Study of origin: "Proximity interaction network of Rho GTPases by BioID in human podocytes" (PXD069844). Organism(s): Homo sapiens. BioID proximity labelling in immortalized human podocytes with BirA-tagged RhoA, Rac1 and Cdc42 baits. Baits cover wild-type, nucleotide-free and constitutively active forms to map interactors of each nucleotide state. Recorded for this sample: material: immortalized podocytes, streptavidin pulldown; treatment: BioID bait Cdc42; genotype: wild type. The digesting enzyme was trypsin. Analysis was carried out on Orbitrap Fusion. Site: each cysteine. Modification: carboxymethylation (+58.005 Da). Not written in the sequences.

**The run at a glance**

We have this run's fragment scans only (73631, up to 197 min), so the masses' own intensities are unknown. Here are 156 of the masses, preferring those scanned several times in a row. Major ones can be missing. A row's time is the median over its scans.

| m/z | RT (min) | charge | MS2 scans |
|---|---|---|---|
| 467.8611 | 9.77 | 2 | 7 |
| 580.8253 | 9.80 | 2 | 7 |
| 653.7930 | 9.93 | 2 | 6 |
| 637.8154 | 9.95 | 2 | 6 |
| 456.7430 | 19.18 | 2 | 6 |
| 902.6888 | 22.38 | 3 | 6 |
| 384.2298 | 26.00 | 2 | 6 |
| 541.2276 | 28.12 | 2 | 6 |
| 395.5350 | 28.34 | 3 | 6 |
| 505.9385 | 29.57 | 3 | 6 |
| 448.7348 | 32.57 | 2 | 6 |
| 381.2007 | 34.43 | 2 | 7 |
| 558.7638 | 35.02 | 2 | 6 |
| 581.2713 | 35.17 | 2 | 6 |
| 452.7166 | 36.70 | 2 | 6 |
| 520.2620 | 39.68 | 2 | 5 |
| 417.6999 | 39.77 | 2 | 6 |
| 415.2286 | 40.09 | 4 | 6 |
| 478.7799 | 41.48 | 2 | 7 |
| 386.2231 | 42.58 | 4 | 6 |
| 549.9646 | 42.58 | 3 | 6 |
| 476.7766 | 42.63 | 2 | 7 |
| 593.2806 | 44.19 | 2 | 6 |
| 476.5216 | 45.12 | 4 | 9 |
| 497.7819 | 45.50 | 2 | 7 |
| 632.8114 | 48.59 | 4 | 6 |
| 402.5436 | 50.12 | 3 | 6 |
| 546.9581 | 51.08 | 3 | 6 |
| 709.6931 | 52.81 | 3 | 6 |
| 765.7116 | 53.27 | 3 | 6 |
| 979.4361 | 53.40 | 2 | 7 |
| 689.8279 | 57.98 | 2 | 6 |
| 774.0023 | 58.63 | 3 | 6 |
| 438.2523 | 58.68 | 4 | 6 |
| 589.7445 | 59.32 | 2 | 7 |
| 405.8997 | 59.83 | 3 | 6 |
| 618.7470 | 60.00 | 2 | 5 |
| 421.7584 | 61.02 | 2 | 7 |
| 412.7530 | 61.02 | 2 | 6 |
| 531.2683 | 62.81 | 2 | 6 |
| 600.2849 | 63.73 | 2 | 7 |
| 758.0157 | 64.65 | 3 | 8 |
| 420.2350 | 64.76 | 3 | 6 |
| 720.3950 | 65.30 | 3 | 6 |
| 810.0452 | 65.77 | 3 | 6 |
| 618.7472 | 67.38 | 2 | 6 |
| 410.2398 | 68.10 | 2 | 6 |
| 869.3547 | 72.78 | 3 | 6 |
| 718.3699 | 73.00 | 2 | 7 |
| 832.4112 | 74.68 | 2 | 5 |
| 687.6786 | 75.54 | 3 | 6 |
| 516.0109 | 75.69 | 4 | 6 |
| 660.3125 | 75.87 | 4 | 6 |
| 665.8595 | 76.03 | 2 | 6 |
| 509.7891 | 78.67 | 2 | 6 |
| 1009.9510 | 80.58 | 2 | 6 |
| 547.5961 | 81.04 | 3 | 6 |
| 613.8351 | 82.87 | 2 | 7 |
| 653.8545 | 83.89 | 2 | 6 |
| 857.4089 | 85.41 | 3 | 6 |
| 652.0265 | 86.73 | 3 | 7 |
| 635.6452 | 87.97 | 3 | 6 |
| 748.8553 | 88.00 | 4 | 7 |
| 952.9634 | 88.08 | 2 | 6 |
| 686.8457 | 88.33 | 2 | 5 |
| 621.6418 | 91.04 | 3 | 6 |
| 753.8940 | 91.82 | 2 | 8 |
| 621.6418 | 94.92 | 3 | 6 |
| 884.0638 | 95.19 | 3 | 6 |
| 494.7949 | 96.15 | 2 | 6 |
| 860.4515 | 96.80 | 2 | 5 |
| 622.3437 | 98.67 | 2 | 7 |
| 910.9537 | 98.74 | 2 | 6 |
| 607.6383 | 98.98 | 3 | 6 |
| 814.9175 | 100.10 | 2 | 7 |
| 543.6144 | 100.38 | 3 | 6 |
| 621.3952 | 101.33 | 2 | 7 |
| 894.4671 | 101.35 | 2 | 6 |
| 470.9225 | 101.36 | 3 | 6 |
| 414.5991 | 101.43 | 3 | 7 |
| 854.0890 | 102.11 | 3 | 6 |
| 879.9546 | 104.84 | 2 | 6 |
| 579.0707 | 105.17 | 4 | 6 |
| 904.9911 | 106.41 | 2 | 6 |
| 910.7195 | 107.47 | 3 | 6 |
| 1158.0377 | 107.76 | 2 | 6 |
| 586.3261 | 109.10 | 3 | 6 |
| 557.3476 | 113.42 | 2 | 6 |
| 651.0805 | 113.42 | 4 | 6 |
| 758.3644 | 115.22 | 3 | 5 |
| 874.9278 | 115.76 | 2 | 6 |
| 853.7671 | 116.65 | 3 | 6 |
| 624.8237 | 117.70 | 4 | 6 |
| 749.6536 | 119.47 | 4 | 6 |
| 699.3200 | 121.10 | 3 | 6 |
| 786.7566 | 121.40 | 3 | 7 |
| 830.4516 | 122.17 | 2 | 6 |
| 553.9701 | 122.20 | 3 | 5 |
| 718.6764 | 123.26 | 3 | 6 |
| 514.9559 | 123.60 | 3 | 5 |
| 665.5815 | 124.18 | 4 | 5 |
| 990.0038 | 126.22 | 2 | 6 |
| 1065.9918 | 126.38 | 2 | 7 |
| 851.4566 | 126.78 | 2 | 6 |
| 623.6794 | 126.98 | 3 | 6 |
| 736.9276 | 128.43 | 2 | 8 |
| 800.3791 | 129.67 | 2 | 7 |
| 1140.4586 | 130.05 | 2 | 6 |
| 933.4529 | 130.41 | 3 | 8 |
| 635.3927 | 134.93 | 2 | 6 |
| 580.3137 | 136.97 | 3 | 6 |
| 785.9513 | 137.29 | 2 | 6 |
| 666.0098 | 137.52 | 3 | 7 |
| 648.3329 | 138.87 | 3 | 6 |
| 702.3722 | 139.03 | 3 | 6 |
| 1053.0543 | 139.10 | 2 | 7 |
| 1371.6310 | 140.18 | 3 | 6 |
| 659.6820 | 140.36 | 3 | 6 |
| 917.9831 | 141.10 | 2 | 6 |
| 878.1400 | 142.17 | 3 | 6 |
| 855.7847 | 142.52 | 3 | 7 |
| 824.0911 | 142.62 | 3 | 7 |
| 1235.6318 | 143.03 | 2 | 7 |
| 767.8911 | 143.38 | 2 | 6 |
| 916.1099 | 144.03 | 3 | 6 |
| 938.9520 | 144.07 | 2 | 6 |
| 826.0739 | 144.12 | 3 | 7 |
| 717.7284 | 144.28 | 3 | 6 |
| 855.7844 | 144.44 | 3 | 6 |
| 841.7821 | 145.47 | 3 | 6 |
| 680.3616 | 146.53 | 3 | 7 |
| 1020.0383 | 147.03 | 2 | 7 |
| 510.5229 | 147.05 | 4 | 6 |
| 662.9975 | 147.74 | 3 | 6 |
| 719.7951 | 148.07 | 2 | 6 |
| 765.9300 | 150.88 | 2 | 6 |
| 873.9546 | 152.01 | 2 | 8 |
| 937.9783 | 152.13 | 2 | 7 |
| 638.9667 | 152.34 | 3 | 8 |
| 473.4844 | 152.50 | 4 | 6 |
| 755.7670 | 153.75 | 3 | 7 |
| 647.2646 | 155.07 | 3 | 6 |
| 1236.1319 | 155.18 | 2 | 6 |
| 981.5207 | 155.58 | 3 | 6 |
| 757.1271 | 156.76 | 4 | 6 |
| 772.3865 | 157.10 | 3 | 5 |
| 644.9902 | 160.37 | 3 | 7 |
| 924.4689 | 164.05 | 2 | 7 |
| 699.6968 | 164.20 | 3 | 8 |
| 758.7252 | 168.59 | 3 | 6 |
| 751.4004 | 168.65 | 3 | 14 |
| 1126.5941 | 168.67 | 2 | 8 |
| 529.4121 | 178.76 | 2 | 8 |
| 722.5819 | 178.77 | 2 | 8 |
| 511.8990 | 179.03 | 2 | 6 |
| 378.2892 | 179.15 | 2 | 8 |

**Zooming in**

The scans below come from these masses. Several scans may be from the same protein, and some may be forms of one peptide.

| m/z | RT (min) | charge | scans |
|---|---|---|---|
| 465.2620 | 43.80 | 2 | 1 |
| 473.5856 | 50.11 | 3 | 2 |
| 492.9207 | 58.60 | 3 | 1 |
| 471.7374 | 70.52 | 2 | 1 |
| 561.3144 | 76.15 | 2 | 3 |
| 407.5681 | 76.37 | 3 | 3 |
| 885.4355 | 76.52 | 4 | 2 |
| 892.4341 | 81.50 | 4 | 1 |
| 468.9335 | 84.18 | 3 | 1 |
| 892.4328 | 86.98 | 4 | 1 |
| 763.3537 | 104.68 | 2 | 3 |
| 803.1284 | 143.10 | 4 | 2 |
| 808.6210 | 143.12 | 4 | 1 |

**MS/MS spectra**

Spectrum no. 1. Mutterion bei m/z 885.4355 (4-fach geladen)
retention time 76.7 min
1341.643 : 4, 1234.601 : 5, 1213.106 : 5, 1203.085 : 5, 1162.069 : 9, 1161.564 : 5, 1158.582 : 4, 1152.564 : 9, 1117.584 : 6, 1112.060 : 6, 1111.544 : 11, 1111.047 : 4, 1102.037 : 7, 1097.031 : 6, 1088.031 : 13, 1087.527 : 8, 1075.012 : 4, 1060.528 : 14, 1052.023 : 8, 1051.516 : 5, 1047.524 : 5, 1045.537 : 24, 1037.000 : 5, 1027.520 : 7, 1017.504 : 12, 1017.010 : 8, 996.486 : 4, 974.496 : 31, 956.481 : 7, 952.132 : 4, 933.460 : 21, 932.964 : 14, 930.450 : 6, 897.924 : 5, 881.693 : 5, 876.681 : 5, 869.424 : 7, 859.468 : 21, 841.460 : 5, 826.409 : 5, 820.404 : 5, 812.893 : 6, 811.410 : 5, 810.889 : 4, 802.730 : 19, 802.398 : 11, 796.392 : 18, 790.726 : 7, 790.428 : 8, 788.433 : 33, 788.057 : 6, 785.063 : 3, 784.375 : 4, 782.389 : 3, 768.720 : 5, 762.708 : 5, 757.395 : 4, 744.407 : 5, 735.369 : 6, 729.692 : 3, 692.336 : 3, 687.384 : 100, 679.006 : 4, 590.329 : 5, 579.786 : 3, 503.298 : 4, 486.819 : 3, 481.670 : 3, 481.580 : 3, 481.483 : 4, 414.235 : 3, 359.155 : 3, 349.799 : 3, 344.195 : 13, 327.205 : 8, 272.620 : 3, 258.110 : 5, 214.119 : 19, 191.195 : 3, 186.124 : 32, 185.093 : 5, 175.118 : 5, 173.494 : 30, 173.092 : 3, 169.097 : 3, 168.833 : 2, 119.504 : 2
Interpreted peaks: 175.118 [y1 +R]; 503.298 [y5]; 590.329 [y6 +S]; 687.384 [y7 +P]; 344.195 [y7++]; 788.433 [y8 +T]; 859.468 [y9 +A]; 974.496 [y10 +D]; 1045.537 [y11 +A]; 214.119 [b2 +NV]; 327.205 [b3 +L]; 414.235 [b4 +S]; 1087.527 [b10]; 579.786 [b11++ +A]; 932.964 [b19++]; 1017.010 [b21++ +PA]; 1060.528 [b22++ +S]; 1111.047 [b23++ +T]; 1161.564 [b24++ +T]; 841.460 [y9-H2O]; 956.481 [y10-H2O]; 1027.520 [y11-H2O]; 1051.516 [b22-H2O++]; 1102.037 [b23-H2O++]; 1152.564 [b24-H2O++]; 1203.085 [b25-H2O++]; 186.124 [a2]; 169.097 [int PA]; 173.092 [int TA]; 185.093 [int PS]; 258.110 [int AAD]; 933.460 [b19++ M+1]; 1017.504 [b21++ M+1]; 1052.023 [b22-H2O++ M+1]; 1111.544 [b23++ M+1]; 1162.069 [b24++ M+1]
Rank 1: NVLSDSRPAM[Oxidation]APGSSHLGAPASTTTAADATPSGSLAR (confidence 0.98)
Source protein: Coronin-1B (CORO1B, Q9BR76)

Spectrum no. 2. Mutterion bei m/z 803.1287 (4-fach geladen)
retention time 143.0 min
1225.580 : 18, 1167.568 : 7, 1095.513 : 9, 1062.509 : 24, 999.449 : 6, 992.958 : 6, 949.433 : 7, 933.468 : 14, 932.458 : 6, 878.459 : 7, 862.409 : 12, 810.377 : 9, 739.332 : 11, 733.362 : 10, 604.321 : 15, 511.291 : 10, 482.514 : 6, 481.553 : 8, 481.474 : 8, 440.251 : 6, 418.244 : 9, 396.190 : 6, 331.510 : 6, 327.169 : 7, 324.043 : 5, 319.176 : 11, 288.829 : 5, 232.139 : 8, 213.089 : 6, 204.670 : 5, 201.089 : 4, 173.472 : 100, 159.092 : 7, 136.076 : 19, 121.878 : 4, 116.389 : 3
Interpreted peaks: 232.139 [y2 +GR]; 319.176 [y3 +S]; 418.244 [y4 +V]; 604.321 [y5 +W]; 733.362 [y6 +E]; 862.409 [y7 +E]; 992.958 [y19++]; 949.433 [b8]; 1062.509 [b9 +L]; 1225.580 [b10 +Y]; 327.169 [int TAGP]; 136.076 [immonium Y]; 159.092 [immonium W]
Rank 1: KSDLFQDDLYPDTAGPEAALEAEEWVSGR (confidence 0.90)
Source protein: Coronin-1B (CORO1B, Q9BR76)

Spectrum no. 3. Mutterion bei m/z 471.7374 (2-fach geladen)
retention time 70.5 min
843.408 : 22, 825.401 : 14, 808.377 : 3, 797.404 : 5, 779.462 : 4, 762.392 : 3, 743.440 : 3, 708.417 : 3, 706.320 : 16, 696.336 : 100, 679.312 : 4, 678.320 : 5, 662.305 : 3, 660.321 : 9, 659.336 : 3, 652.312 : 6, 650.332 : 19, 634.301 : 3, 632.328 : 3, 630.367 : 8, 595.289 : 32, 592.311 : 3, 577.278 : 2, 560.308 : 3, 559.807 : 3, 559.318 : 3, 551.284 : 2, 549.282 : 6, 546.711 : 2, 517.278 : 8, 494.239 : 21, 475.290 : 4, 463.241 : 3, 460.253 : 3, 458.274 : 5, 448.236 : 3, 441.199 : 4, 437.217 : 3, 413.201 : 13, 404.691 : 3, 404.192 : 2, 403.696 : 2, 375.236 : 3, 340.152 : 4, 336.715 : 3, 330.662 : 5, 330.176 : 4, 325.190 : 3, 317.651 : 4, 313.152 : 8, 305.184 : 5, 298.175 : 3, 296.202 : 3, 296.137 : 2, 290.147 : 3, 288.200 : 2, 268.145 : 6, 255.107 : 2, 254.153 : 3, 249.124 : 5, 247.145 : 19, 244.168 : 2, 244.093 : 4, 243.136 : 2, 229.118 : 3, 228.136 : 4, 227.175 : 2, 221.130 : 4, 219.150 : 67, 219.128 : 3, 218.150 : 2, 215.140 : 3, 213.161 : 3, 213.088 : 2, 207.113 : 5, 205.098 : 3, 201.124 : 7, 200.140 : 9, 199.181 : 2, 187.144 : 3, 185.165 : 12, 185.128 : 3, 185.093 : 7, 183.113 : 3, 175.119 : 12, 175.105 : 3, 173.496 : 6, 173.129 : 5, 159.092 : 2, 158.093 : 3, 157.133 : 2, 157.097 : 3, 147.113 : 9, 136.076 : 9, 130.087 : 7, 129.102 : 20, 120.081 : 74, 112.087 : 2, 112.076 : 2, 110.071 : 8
Interpreted peaks: 175.119 [y1 +R]; 290.147 [y2 +S[Formyl]]; 437.217 [y3 +F]; 494.239 [y4 +G]; 595.289 [y5 +T]; 696.336 [y6 +T]; 843.408 [y7 +F]; 247.145 [b2 +VF]; 158.093 [y1-NH3]; 577.278 [y5-H2O]; 678.320 [y6-H2O]; 679.312 [y6-NH3]; 340.152 [y6-NH3++]; 825.401 [y7-H2O]; 413.201 [y7-H2O++]; 219.150 [a2]; 205.098 [int GF]; 221.130 [int FT-CO]; 249.124 [int FT]; 112.087 [immonium R-NH3]; 120.081 [immonium F]
Rank 1: VFTTGFS[Formyl]R (confidence 0.90)
Source protein: Coronin-1B (CORO1B, Q9BR76) (or a close relative)

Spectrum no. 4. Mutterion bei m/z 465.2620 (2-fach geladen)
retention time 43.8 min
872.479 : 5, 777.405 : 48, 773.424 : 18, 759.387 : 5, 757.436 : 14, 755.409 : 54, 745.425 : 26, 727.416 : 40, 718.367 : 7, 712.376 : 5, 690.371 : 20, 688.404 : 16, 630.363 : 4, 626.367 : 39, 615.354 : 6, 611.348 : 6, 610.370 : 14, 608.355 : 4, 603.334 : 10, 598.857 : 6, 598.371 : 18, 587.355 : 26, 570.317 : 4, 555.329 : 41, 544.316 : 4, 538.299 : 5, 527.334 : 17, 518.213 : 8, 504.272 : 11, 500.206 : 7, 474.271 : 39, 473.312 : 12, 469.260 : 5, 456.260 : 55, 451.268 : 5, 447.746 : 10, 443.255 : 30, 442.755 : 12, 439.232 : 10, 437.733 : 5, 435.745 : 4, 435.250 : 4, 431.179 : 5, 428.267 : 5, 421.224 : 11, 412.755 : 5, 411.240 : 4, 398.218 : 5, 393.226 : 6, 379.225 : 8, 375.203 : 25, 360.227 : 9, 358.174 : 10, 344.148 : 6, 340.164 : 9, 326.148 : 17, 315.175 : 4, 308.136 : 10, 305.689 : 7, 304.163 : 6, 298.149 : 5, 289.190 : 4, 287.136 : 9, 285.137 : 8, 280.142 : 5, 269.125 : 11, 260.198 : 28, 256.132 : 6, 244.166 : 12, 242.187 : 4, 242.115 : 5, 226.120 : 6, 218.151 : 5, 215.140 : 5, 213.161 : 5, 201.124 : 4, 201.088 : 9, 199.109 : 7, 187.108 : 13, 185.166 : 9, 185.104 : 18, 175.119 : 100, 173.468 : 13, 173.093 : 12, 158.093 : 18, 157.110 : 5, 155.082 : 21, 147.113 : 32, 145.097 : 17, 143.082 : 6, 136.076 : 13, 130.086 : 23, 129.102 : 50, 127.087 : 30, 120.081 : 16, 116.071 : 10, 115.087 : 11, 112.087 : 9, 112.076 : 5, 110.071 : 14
Interpreted peaks: 175.119 [y1 +R]; 304.163 [y2 +E]; 375.203 [y3 +A]; 474.271 [y4 +V]; 587.355 [y5 +L]; 688.404 [y6 +T]; 745.425 [y7 +G]; 185.104 [b1 +[Formyl]-R]; 456.260 [b4 +GTL]; 555.329 [b5 +V]; 626.367 [b6 +A]; 755.409 [b7 +E]; 158.093 [y1-NH3]; 287.136 [y2-NH3]; 358.174 [y3-NH3]; 727.416 [y7-H2O]; 326.148 [b3-NH3]; 439.232 [b4-NH3]; 538.299 [b5-NH3]; 608.355 [b6-H2O]; 157.110 [a1]; 428.267 [a4]; 527.334 [a5]; 598.371 [a6]; 173.093 [int AE-CO]; 185.166 [int LV-CO]; 201.088 [int AE]; 213.161 [int LV]; 215.140 [int TL]; 112.087 [immonium R-NH3]
Rank 1: [Formyl]-RGTLVAER (confidence 0.90)
Source protein: Coronin-1B (CORO1B, Q9BR76)

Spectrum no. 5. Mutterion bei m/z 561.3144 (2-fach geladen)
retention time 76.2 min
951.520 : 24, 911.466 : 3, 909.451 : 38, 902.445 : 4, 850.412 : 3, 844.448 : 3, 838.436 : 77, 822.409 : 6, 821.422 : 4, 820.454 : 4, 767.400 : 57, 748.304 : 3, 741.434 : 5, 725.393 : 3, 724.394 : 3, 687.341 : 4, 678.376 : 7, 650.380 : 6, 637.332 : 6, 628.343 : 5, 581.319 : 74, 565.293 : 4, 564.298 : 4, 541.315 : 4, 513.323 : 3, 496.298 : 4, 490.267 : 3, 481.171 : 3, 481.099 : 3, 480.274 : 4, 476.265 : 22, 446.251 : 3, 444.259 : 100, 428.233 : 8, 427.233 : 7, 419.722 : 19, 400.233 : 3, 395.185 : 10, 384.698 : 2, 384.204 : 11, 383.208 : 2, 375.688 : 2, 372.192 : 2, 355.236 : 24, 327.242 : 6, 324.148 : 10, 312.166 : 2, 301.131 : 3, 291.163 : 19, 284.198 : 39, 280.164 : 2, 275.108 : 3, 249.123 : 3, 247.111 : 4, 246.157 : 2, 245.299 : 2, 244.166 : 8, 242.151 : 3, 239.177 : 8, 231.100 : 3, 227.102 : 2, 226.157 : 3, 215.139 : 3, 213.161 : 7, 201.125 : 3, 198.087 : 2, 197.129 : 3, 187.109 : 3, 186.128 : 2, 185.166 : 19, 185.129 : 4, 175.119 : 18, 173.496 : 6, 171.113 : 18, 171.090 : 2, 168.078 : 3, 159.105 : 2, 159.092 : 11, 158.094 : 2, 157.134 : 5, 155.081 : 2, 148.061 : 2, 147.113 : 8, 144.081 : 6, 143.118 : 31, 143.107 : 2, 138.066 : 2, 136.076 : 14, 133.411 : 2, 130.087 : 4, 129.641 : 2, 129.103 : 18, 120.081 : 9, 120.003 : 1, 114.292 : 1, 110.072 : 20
Interpreted peaks: 175.119 [y1 +R]; 246.157 [y2 +A]; 444.259 [y4 +PT]; 581.319 [y5 +H]; 291.163 [y5++]; 767.400 [y6 +W]; 384.204 [y6++]; 838.436 [y7 +A]; 419.722 [y7++]; 951.520 [y8 +I]; 476.265 [y8++]; 171.113 [b2 +GI]; 284.198 [b3 +I]; 355.236 [b4 +A]; 541.315 [b5 +W]; 678.376 [b6 +H]; 158.094 [y1-NH3]; 427.233 [y4-NH3]; 375.688 [y6-NH3++]; 143.118 [a2]; 327.242 [a4]; 513.323 [a5]; 650.380 [a6]; 157.134 [int IA-CO]; 185.129 [int IA]; 324.148 [int WH]; 395.185 [int AWH]; 110.072 [immonium H]; 159.092 [immonium W]
Rank 1: GIIAWHPTAR (confidence 0.99)
Source protein: Coronin-1B (CORO1B, Q9BR76)

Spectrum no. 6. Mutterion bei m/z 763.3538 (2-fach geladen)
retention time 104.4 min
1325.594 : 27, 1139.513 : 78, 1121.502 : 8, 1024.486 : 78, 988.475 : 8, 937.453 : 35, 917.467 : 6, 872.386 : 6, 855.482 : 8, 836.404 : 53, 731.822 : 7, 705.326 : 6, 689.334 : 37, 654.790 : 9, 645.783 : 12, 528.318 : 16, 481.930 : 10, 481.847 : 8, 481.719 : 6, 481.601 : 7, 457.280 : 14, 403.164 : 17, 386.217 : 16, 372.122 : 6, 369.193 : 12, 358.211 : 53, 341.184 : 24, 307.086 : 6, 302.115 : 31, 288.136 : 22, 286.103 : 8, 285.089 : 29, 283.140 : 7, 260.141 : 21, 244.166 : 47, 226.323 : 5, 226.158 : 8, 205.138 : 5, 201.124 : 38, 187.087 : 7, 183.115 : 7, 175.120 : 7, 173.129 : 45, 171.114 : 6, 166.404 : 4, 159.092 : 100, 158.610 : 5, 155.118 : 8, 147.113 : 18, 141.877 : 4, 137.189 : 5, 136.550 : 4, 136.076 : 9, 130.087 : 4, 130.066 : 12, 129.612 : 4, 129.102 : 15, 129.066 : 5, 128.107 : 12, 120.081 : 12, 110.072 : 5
Interpreted peaks: 147.113 [y1 +K]; 244.166 [y2 +P]; 358.211 [y3 +N]; 457.280 [y4 +V]; 528.318 [y5 +A]; 689.334 [y6 +C]; 836.404 [y7 +F]; 937.453 [y8 +T]; 1024.486 [y9 +S]; 1139.513 [y10 +D]; 1325.594 [y11 +W]; 201.124 [b2 +VT]; 129.102 [y1-H2O]; 130.087 [y1-NH3]; 226.158 [y2-H2O]; 341.184 [y3-NH3]; 1121.502 [y10-H2O]; 654.790 [y11-NH3++]; 183.115 [b2-H2O]; 369.193 [b3-H2O]; 173.129 [a2]; 171.114 [int AV]; 260.141 [int TW-CO]; 288.136 [int TW]; 302.115 [int WD]; 403.164 [int TWD]; 120.081 [immonium F]; 159.092 [immonium W]
Rank 1: VTWDSTFCAVNPK (confidence 0.99)
Source protein: Coronin-1B (CORO1B, Q9BR76)

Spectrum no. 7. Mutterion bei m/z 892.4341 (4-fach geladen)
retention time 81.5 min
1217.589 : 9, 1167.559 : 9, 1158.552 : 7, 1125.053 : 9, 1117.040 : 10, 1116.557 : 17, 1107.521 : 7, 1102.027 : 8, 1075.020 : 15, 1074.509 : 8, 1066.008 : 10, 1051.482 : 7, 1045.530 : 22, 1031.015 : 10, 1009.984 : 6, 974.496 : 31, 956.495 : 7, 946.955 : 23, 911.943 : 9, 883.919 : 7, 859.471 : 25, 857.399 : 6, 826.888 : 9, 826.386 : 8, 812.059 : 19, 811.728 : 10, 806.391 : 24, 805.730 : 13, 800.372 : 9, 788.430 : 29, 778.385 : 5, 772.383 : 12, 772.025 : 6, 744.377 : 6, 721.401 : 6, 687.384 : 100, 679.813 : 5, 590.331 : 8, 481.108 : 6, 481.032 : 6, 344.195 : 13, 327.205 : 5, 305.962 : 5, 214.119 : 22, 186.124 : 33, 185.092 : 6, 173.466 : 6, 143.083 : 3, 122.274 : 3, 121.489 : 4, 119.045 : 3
Interpreted peaks: 590.331 [y6]; 687.384 [y7 +P]; 344.195 [y7++]; 788.430 [y8 +T]; 859.471 [y9 +A]; 974.496 [y10 +D]; 1045.530 [y11 +A]; 1116.557 [y12 +A]; 214.119 [b2 +NV]; 327.205 [b3 +L]; 772.383 [b7]; 1158.552 [b11]; 826.386 [b16++]; 946.955 [b19++ +LGA]; 1031.015 [b21++ +PA]; 1074.509 [b22++ +S]; 1125.053 [b23++ +T]; 956.495 [y10-H2O]; 1066.008 [b22-NH3++]; 1217.589 [b25-NH3++]; 186.124 [a2]; 143.083 [int AA]; 185.092 [int PS]; 826.888 [b16++ M+1]
Rank 1: NVLSDSRPAM[Oxidation]APGS[Formyl]SHLGAPASTTTAADATPSGSLAR (confidence 0.15); NVLSDSRPAM[Oxidation]APGSS[Formyl]HLGAPASTTTAADATPSGSLAR (confidence 0.15)
Localization is not certain.
Source protein: Coronin-1B (CORO1B, Q9BR76), if the peptide is right

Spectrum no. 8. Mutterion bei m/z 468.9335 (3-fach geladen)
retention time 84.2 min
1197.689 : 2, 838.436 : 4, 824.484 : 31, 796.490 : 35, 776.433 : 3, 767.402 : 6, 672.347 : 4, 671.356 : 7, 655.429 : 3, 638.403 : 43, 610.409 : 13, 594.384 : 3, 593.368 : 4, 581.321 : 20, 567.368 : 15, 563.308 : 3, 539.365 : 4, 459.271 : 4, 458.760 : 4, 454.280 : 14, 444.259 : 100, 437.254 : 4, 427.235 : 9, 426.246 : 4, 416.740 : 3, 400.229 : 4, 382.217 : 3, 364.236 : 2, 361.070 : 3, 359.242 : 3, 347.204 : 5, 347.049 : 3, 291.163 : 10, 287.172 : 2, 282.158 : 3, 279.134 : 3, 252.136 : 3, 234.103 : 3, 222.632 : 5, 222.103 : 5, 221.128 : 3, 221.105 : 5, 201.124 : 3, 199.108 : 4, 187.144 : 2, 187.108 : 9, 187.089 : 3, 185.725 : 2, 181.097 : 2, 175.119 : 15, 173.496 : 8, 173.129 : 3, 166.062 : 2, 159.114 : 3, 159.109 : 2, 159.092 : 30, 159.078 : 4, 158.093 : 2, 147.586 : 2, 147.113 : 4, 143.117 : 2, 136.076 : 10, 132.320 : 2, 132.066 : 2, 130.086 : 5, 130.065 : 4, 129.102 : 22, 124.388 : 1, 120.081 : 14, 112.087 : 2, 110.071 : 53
Relative to scan 5, the neutral mass is about 283.16 Da heavier. Shared peaks include scan 5's y1, y4, y5, y5++, y6 and y7. Moved by the same mass: scan 5's b2 to 454.280 (b4 here), b3 to 567.368 (b5 here), b4 to 638.403 (b6 here), b5 to 824.484 (b7 here).
Interpreted peaks: 175.119 [y1 +R]; 347.204 [y3 +TA]; 444.259 [y4 +P]; 222.632 [y4++]; 581.321 [y5 +H]; 291.163 [y5++]; 767.402 [y6 +W]; 838.436 [y7 +A]; 454.280 [b4]; 567.368 [b5 +I]; 638.403 [b6 +A]; 824.484 [b7 +W]; 158.093 [y1-NH3]; 426.246 [y4-H2O]; 427.235 [y4-NH3]; 563.308 [y5-H2O]; 282.158 [y5-H2O++]; 437.254 [b4-NH3]; 610.409 [a6]; 796.490 [a7]; 181.097 [int PT-H2O]; 199.108 [int PT]; 110.071 [immonium H]; 112.087 [immonium R-NH3]; 159.092 [immonium W]
Rank 1: [Formyl]-RVGIIAWHPTAR (confidence 0.80)
Source protein: Coronin-1B (CORO1B, Q9BR76), if the peptide is right

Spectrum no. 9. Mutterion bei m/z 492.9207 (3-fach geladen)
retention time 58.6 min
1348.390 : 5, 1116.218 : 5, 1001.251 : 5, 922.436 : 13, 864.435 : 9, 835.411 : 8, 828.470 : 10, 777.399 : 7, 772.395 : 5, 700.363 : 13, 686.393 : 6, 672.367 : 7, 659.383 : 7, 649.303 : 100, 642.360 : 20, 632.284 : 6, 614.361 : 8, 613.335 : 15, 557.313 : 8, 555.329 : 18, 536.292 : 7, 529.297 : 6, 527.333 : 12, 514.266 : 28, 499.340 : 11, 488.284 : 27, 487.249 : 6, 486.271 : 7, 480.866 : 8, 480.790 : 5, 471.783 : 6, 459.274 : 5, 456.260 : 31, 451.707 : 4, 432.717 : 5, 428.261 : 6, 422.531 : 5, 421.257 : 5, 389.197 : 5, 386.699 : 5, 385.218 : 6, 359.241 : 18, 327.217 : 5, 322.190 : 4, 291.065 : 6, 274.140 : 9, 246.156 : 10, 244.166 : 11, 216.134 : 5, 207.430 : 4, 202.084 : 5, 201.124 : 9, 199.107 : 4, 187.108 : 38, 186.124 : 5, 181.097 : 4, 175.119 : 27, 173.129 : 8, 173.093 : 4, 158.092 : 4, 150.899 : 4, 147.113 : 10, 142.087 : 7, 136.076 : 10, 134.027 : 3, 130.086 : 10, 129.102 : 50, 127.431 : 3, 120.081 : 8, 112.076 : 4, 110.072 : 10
Interpreted peaks: no assignments
Rank 1: not identified

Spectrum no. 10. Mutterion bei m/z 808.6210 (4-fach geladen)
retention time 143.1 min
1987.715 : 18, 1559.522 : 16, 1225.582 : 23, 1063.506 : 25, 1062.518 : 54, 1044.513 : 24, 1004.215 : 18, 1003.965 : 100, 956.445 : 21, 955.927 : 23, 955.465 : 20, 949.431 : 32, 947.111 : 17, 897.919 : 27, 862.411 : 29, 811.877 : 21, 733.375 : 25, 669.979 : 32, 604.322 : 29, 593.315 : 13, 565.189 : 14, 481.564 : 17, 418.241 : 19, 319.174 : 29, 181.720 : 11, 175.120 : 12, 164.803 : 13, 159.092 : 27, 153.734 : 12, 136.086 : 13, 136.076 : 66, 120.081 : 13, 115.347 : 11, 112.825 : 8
Interpreted peaks: 175.120 [y1 +R]; 319.174 [y3 +SG]; 418.241 [y4 +V]; 604.322 [y5 +W]; 733.375 [y6 +E]; 862.411 [y7 +E]; 811.877 [y15++]; 897.919 [y17++ +TA]; 1003.965 [y19++ +PD]; 949.431 [b8]; 1062.518 [b9 +L]; 1225.582 [b10 +Y]; 1044.513 [b9-H2O]; 120.081 [immonium F]; 136.076 [immonium Y]; 159.092 [immonium W]
Rank 1: KSDLFQDDLYPDTAGPEAALEAEEWVSGR, carrying a sodium ion in place of a proton (+21.982 Da) at an undetermined site (confidence 0.40)
Source protein: Coronin-1B (CORO1B, Q9BR76), if the peptide is right

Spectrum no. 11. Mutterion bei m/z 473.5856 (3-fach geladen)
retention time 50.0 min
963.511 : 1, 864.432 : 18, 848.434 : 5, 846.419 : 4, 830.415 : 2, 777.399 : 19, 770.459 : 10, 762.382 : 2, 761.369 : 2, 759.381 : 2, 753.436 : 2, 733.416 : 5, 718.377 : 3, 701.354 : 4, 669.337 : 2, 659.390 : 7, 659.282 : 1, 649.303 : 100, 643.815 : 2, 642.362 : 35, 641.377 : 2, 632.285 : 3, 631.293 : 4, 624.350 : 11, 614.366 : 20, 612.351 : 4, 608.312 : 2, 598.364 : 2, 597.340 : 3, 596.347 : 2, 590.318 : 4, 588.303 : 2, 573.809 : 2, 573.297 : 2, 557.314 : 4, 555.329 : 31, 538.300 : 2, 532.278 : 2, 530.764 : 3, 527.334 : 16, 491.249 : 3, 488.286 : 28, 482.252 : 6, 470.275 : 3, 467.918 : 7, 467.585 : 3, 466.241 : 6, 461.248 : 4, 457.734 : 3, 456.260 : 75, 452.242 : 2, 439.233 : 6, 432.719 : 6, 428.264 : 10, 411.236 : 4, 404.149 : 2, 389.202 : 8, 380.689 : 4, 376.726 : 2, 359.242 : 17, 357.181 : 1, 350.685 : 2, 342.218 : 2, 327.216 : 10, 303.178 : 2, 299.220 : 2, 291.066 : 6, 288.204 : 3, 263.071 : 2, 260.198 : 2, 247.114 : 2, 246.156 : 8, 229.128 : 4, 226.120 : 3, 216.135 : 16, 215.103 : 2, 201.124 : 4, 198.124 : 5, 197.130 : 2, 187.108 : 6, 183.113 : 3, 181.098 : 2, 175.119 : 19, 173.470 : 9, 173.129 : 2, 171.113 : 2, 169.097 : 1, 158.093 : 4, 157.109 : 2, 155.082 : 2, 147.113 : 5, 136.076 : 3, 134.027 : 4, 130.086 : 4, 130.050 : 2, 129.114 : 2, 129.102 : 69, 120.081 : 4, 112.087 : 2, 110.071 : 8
Interpreted peaks: 175.119 [y1 +R]; 246.156 [y2 +A]; 359.242 [y3 +I]; 488.286 [y4 +E]; 649.303 [y5 +C]; 777.399 [y6 +K]; 389.202 [y6++]; 864.432 [y7 +S]; 432.719 [y7++]; 482.252 [y8++ +V]; 327.216 [b3 +RGL]; 456.260 [b4 +E]; 555.329 [b5 +V]; 642.362 [b6 +S]; 770.459 [b7 +K]; 466.241 [b8++ +C]; 530.764 [b9++ +E]; 157.109 [y1-H2O]; 158.093 [y1-NH3]; 229.128 [y2-NH3]; 342.218 [y3-NH3]; 470.275 [y4-H2O]; 631.293 [y5-H2O]; 759.381 [y6-H2O]; 380.689 [y6-NH3++]; 846.419 [y7-H2O]; 439.233 [b4-NH3]; 538.300 [b5-NH3]; 624.350 [b6-H2O]; 753.436 [b7-NH3]; 376.726 [b7-H2O++]; 129.114 [a1]; 299.220 [a3]; 428.264 [a4]; 527.334 [a5]; 614.366 [a6]; 467.585 [parent-H2O+++]; 467.918 [parent-NH3+++]; 169.097 [int VS-H2O]; 171.113 [int GL]; 187.108 [int VS]; 198.124 [int SK-H2O]; 216.135 [int SK]; 263.071 [int CE-CO]; 291.066 [int CE]; 404.149 [int CEI]; 112.087 [immonium R-NH3]
Rank 1: RGLEVSKCEIAR (confidence 0.99)
Source protein: Coronin-1B (CORO1B, Q9BR76)

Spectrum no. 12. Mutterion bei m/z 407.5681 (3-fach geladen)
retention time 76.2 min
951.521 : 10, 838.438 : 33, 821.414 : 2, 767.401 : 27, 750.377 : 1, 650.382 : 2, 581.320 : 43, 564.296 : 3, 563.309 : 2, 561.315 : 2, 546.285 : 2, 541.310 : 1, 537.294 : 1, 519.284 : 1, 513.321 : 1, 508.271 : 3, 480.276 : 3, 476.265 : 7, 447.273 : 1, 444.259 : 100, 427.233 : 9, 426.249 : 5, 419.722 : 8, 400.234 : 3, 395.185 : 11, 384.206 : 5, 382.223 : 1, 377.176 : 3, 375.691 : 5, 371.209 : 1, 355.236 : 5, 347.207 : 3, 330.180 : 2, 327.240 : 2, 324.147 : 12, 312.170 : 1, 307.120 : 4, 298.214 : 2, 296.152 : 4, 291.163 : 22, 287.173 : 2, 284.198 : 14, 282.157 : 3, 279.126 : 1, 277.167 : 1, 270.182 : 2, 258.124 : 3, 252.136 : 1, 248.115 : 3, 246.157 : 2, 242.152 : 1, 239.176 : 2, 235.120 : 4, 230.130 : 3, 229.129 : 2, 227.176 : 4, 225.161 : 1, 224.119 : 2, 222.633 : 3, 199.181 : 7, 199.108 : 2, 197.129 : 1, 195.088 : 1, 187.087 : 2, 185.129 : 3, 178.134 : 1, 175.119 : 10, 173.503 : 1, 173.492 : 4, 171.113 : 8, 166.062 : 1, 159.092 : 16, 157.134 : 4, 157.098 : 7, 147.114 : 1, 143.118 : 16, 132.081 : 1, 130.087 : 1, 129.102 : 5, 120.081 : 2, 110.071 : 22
Against scan 5, this peptide measures about 99.07 Da heavier. The peaks in common include that scan's y5, y5++, y6, y6++, y7, y7++, y8 and y8++. Shifted by that mass: scan 5's b2 to 270.182 (b3 here).
Interpreted peaks: 175.119 [y1 +R]; 246.157 [y2 +A]; 347.207 [y3 +T]; 444.259 [y4 +P]; 222.633 [y4++]; 581.320 [y5 +H]; 291.163 [y5++]; 767.401 [y6 +W]; 384.206 [y6++]; 838.438 [y7 +A]; 419.722 [y7++]; 951.521 [y8 +I]; 476.265 [y8++]; 561.315 [y10++ +GI]; 157.098 [b2 +VG]; 270.182 [b3 +I]; 229.129 [y2-NH3]; 330.180 [y3-NH3]; 426.249 [y4-H2O]; 427.233 [y4-NH3]; 563.309 [y5-H2O]; 564.296 [y5-NH3]; 282.157 [y5-H2O++]; 750.377 [y6-NH3]; 375.691 [y6-NH3++]; 821.414 [y7-NH3]; 129.102 [a2]; 143.118 [int GI-CO]; 157.134 [int IA-CO]; 171.113 [int GI]; 185.129 [int IA]; 199.108 [int PT]; 199.181 [int II-CO]; 227.176 [int II]; 230.130 [int AW-CO]; 235.120 [int HP]; 258.124 [int AW]; 284.198 [int GII]; 296.152 [int WH-CO]; 298.214 [int IIA]; 324.147 [int WH]; 355.236 [int GIIA]; 371.209 [int IAW]; 395.185 [int AWH]; 508.271 [int IAWH]; 110.071 [immonium H]; 159.092 [immonium W]
Rank 1: VGIIAWHPTAR (confidence 0.99)
Source protein: Coronin-1B (CORO1B, Q9BR76)

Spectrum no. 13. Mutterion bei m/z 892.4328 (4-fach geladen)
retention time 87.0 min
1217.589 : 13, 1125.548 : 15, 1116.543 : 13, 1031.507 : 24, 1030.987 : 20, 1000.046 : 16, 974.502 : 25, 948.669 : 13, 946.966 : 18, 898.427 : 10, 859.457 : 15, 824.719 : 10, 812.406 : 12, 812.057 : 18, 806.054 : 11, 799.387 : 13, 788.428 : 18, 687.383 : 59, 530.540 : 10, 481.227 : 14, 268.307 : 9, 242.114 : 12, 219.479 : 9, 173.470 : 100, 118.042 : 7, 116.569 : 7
Interpreted peaks: 687.383 [y7]; 788.428 [y8 +T]; 859.457 [y9 +A]; 974.502 [y10 +D]; 1116.543 [y12 +AA]; 1217.589 [y13 +T]; 242.114 [b2 +[Formyl]-NV]; 946.966 [b19++]; 1030.987 [b21++ +PA]
Rank 1: [Formyl]-NVLSDSRPAM[Oxidation]APGSSHLGAPASTTTAADATPSGSLAR (confidence 0.35)
Source protein: Coronin-1B (CORO1B, Q9BR76), if the peptide is right

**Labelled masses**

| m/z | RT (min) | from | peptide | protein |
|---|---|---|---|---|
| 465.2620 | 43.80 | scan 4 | [Formyl]-RGTLVAER | CORO1B |
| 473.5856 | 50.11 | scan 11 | RGLEVSKCEIAR | CORO1B |
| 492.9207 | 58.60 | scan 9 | unknown | - |
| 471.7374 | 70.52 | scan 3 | VFTTGFS[Formyl]R | CORO1B (or a close relative) |
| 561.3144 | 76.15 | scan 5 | GIIAWHPTAR | CORO1B |
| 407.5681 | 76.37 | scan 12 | VGIIAWHPTAR | CORO1B |
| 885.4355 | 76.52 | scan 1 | NVLSDSRPAM[Oxidation]APGSSHLGAPASTTTAADATPSGSLAR | CORO1B |
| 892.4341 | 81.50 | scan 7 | NVLSDSRPAM[Oxidation]APGS[Formyl]SHLGAPASTTTAADATPSGSLAR (only a guess) | CORO1B, if the peptide is right |
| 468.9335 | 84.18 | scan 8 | [Formyl]-RVGIIAWHPTAR (uncertain) | CORO1B, if the peptide is right |
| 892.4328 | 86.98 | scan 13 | [Formyl]-NVLSDSRPAM[Oxidation]APGSSHLGAPASTTTAADATPSGSLAR (only a guess) | CORO1B, if the peptide is right |
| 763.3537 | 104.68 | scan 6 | VTWDSTFCAVNPK | CORO1B |
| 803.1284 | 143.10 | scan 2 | KSDLFQDDLYPDTAGPEAALEAEEWVSGR | CORO1B |
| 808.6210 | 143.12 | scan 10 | KSDLFQDDLYPDTAGPEAALEAEEWVSGR plus a sodium ion in place of a proton (+21.982 Da), site not determined (only a guess) | CORO1B, if the peptide is right |

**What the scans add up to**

- Scans 1, 2, 3, 4, 5, 6, 11 and 12: 8 peptides of Coronin-1B (CORO1B, Q9BR76). These scans cover residues 34-46, 135-145, 207-214, 234-241, 325-336, 355-383 and 410-446 of its 489 residues. 1 of the peptides could also come from a close relative. Scans 7, 8, 10 and 13 may belong here too.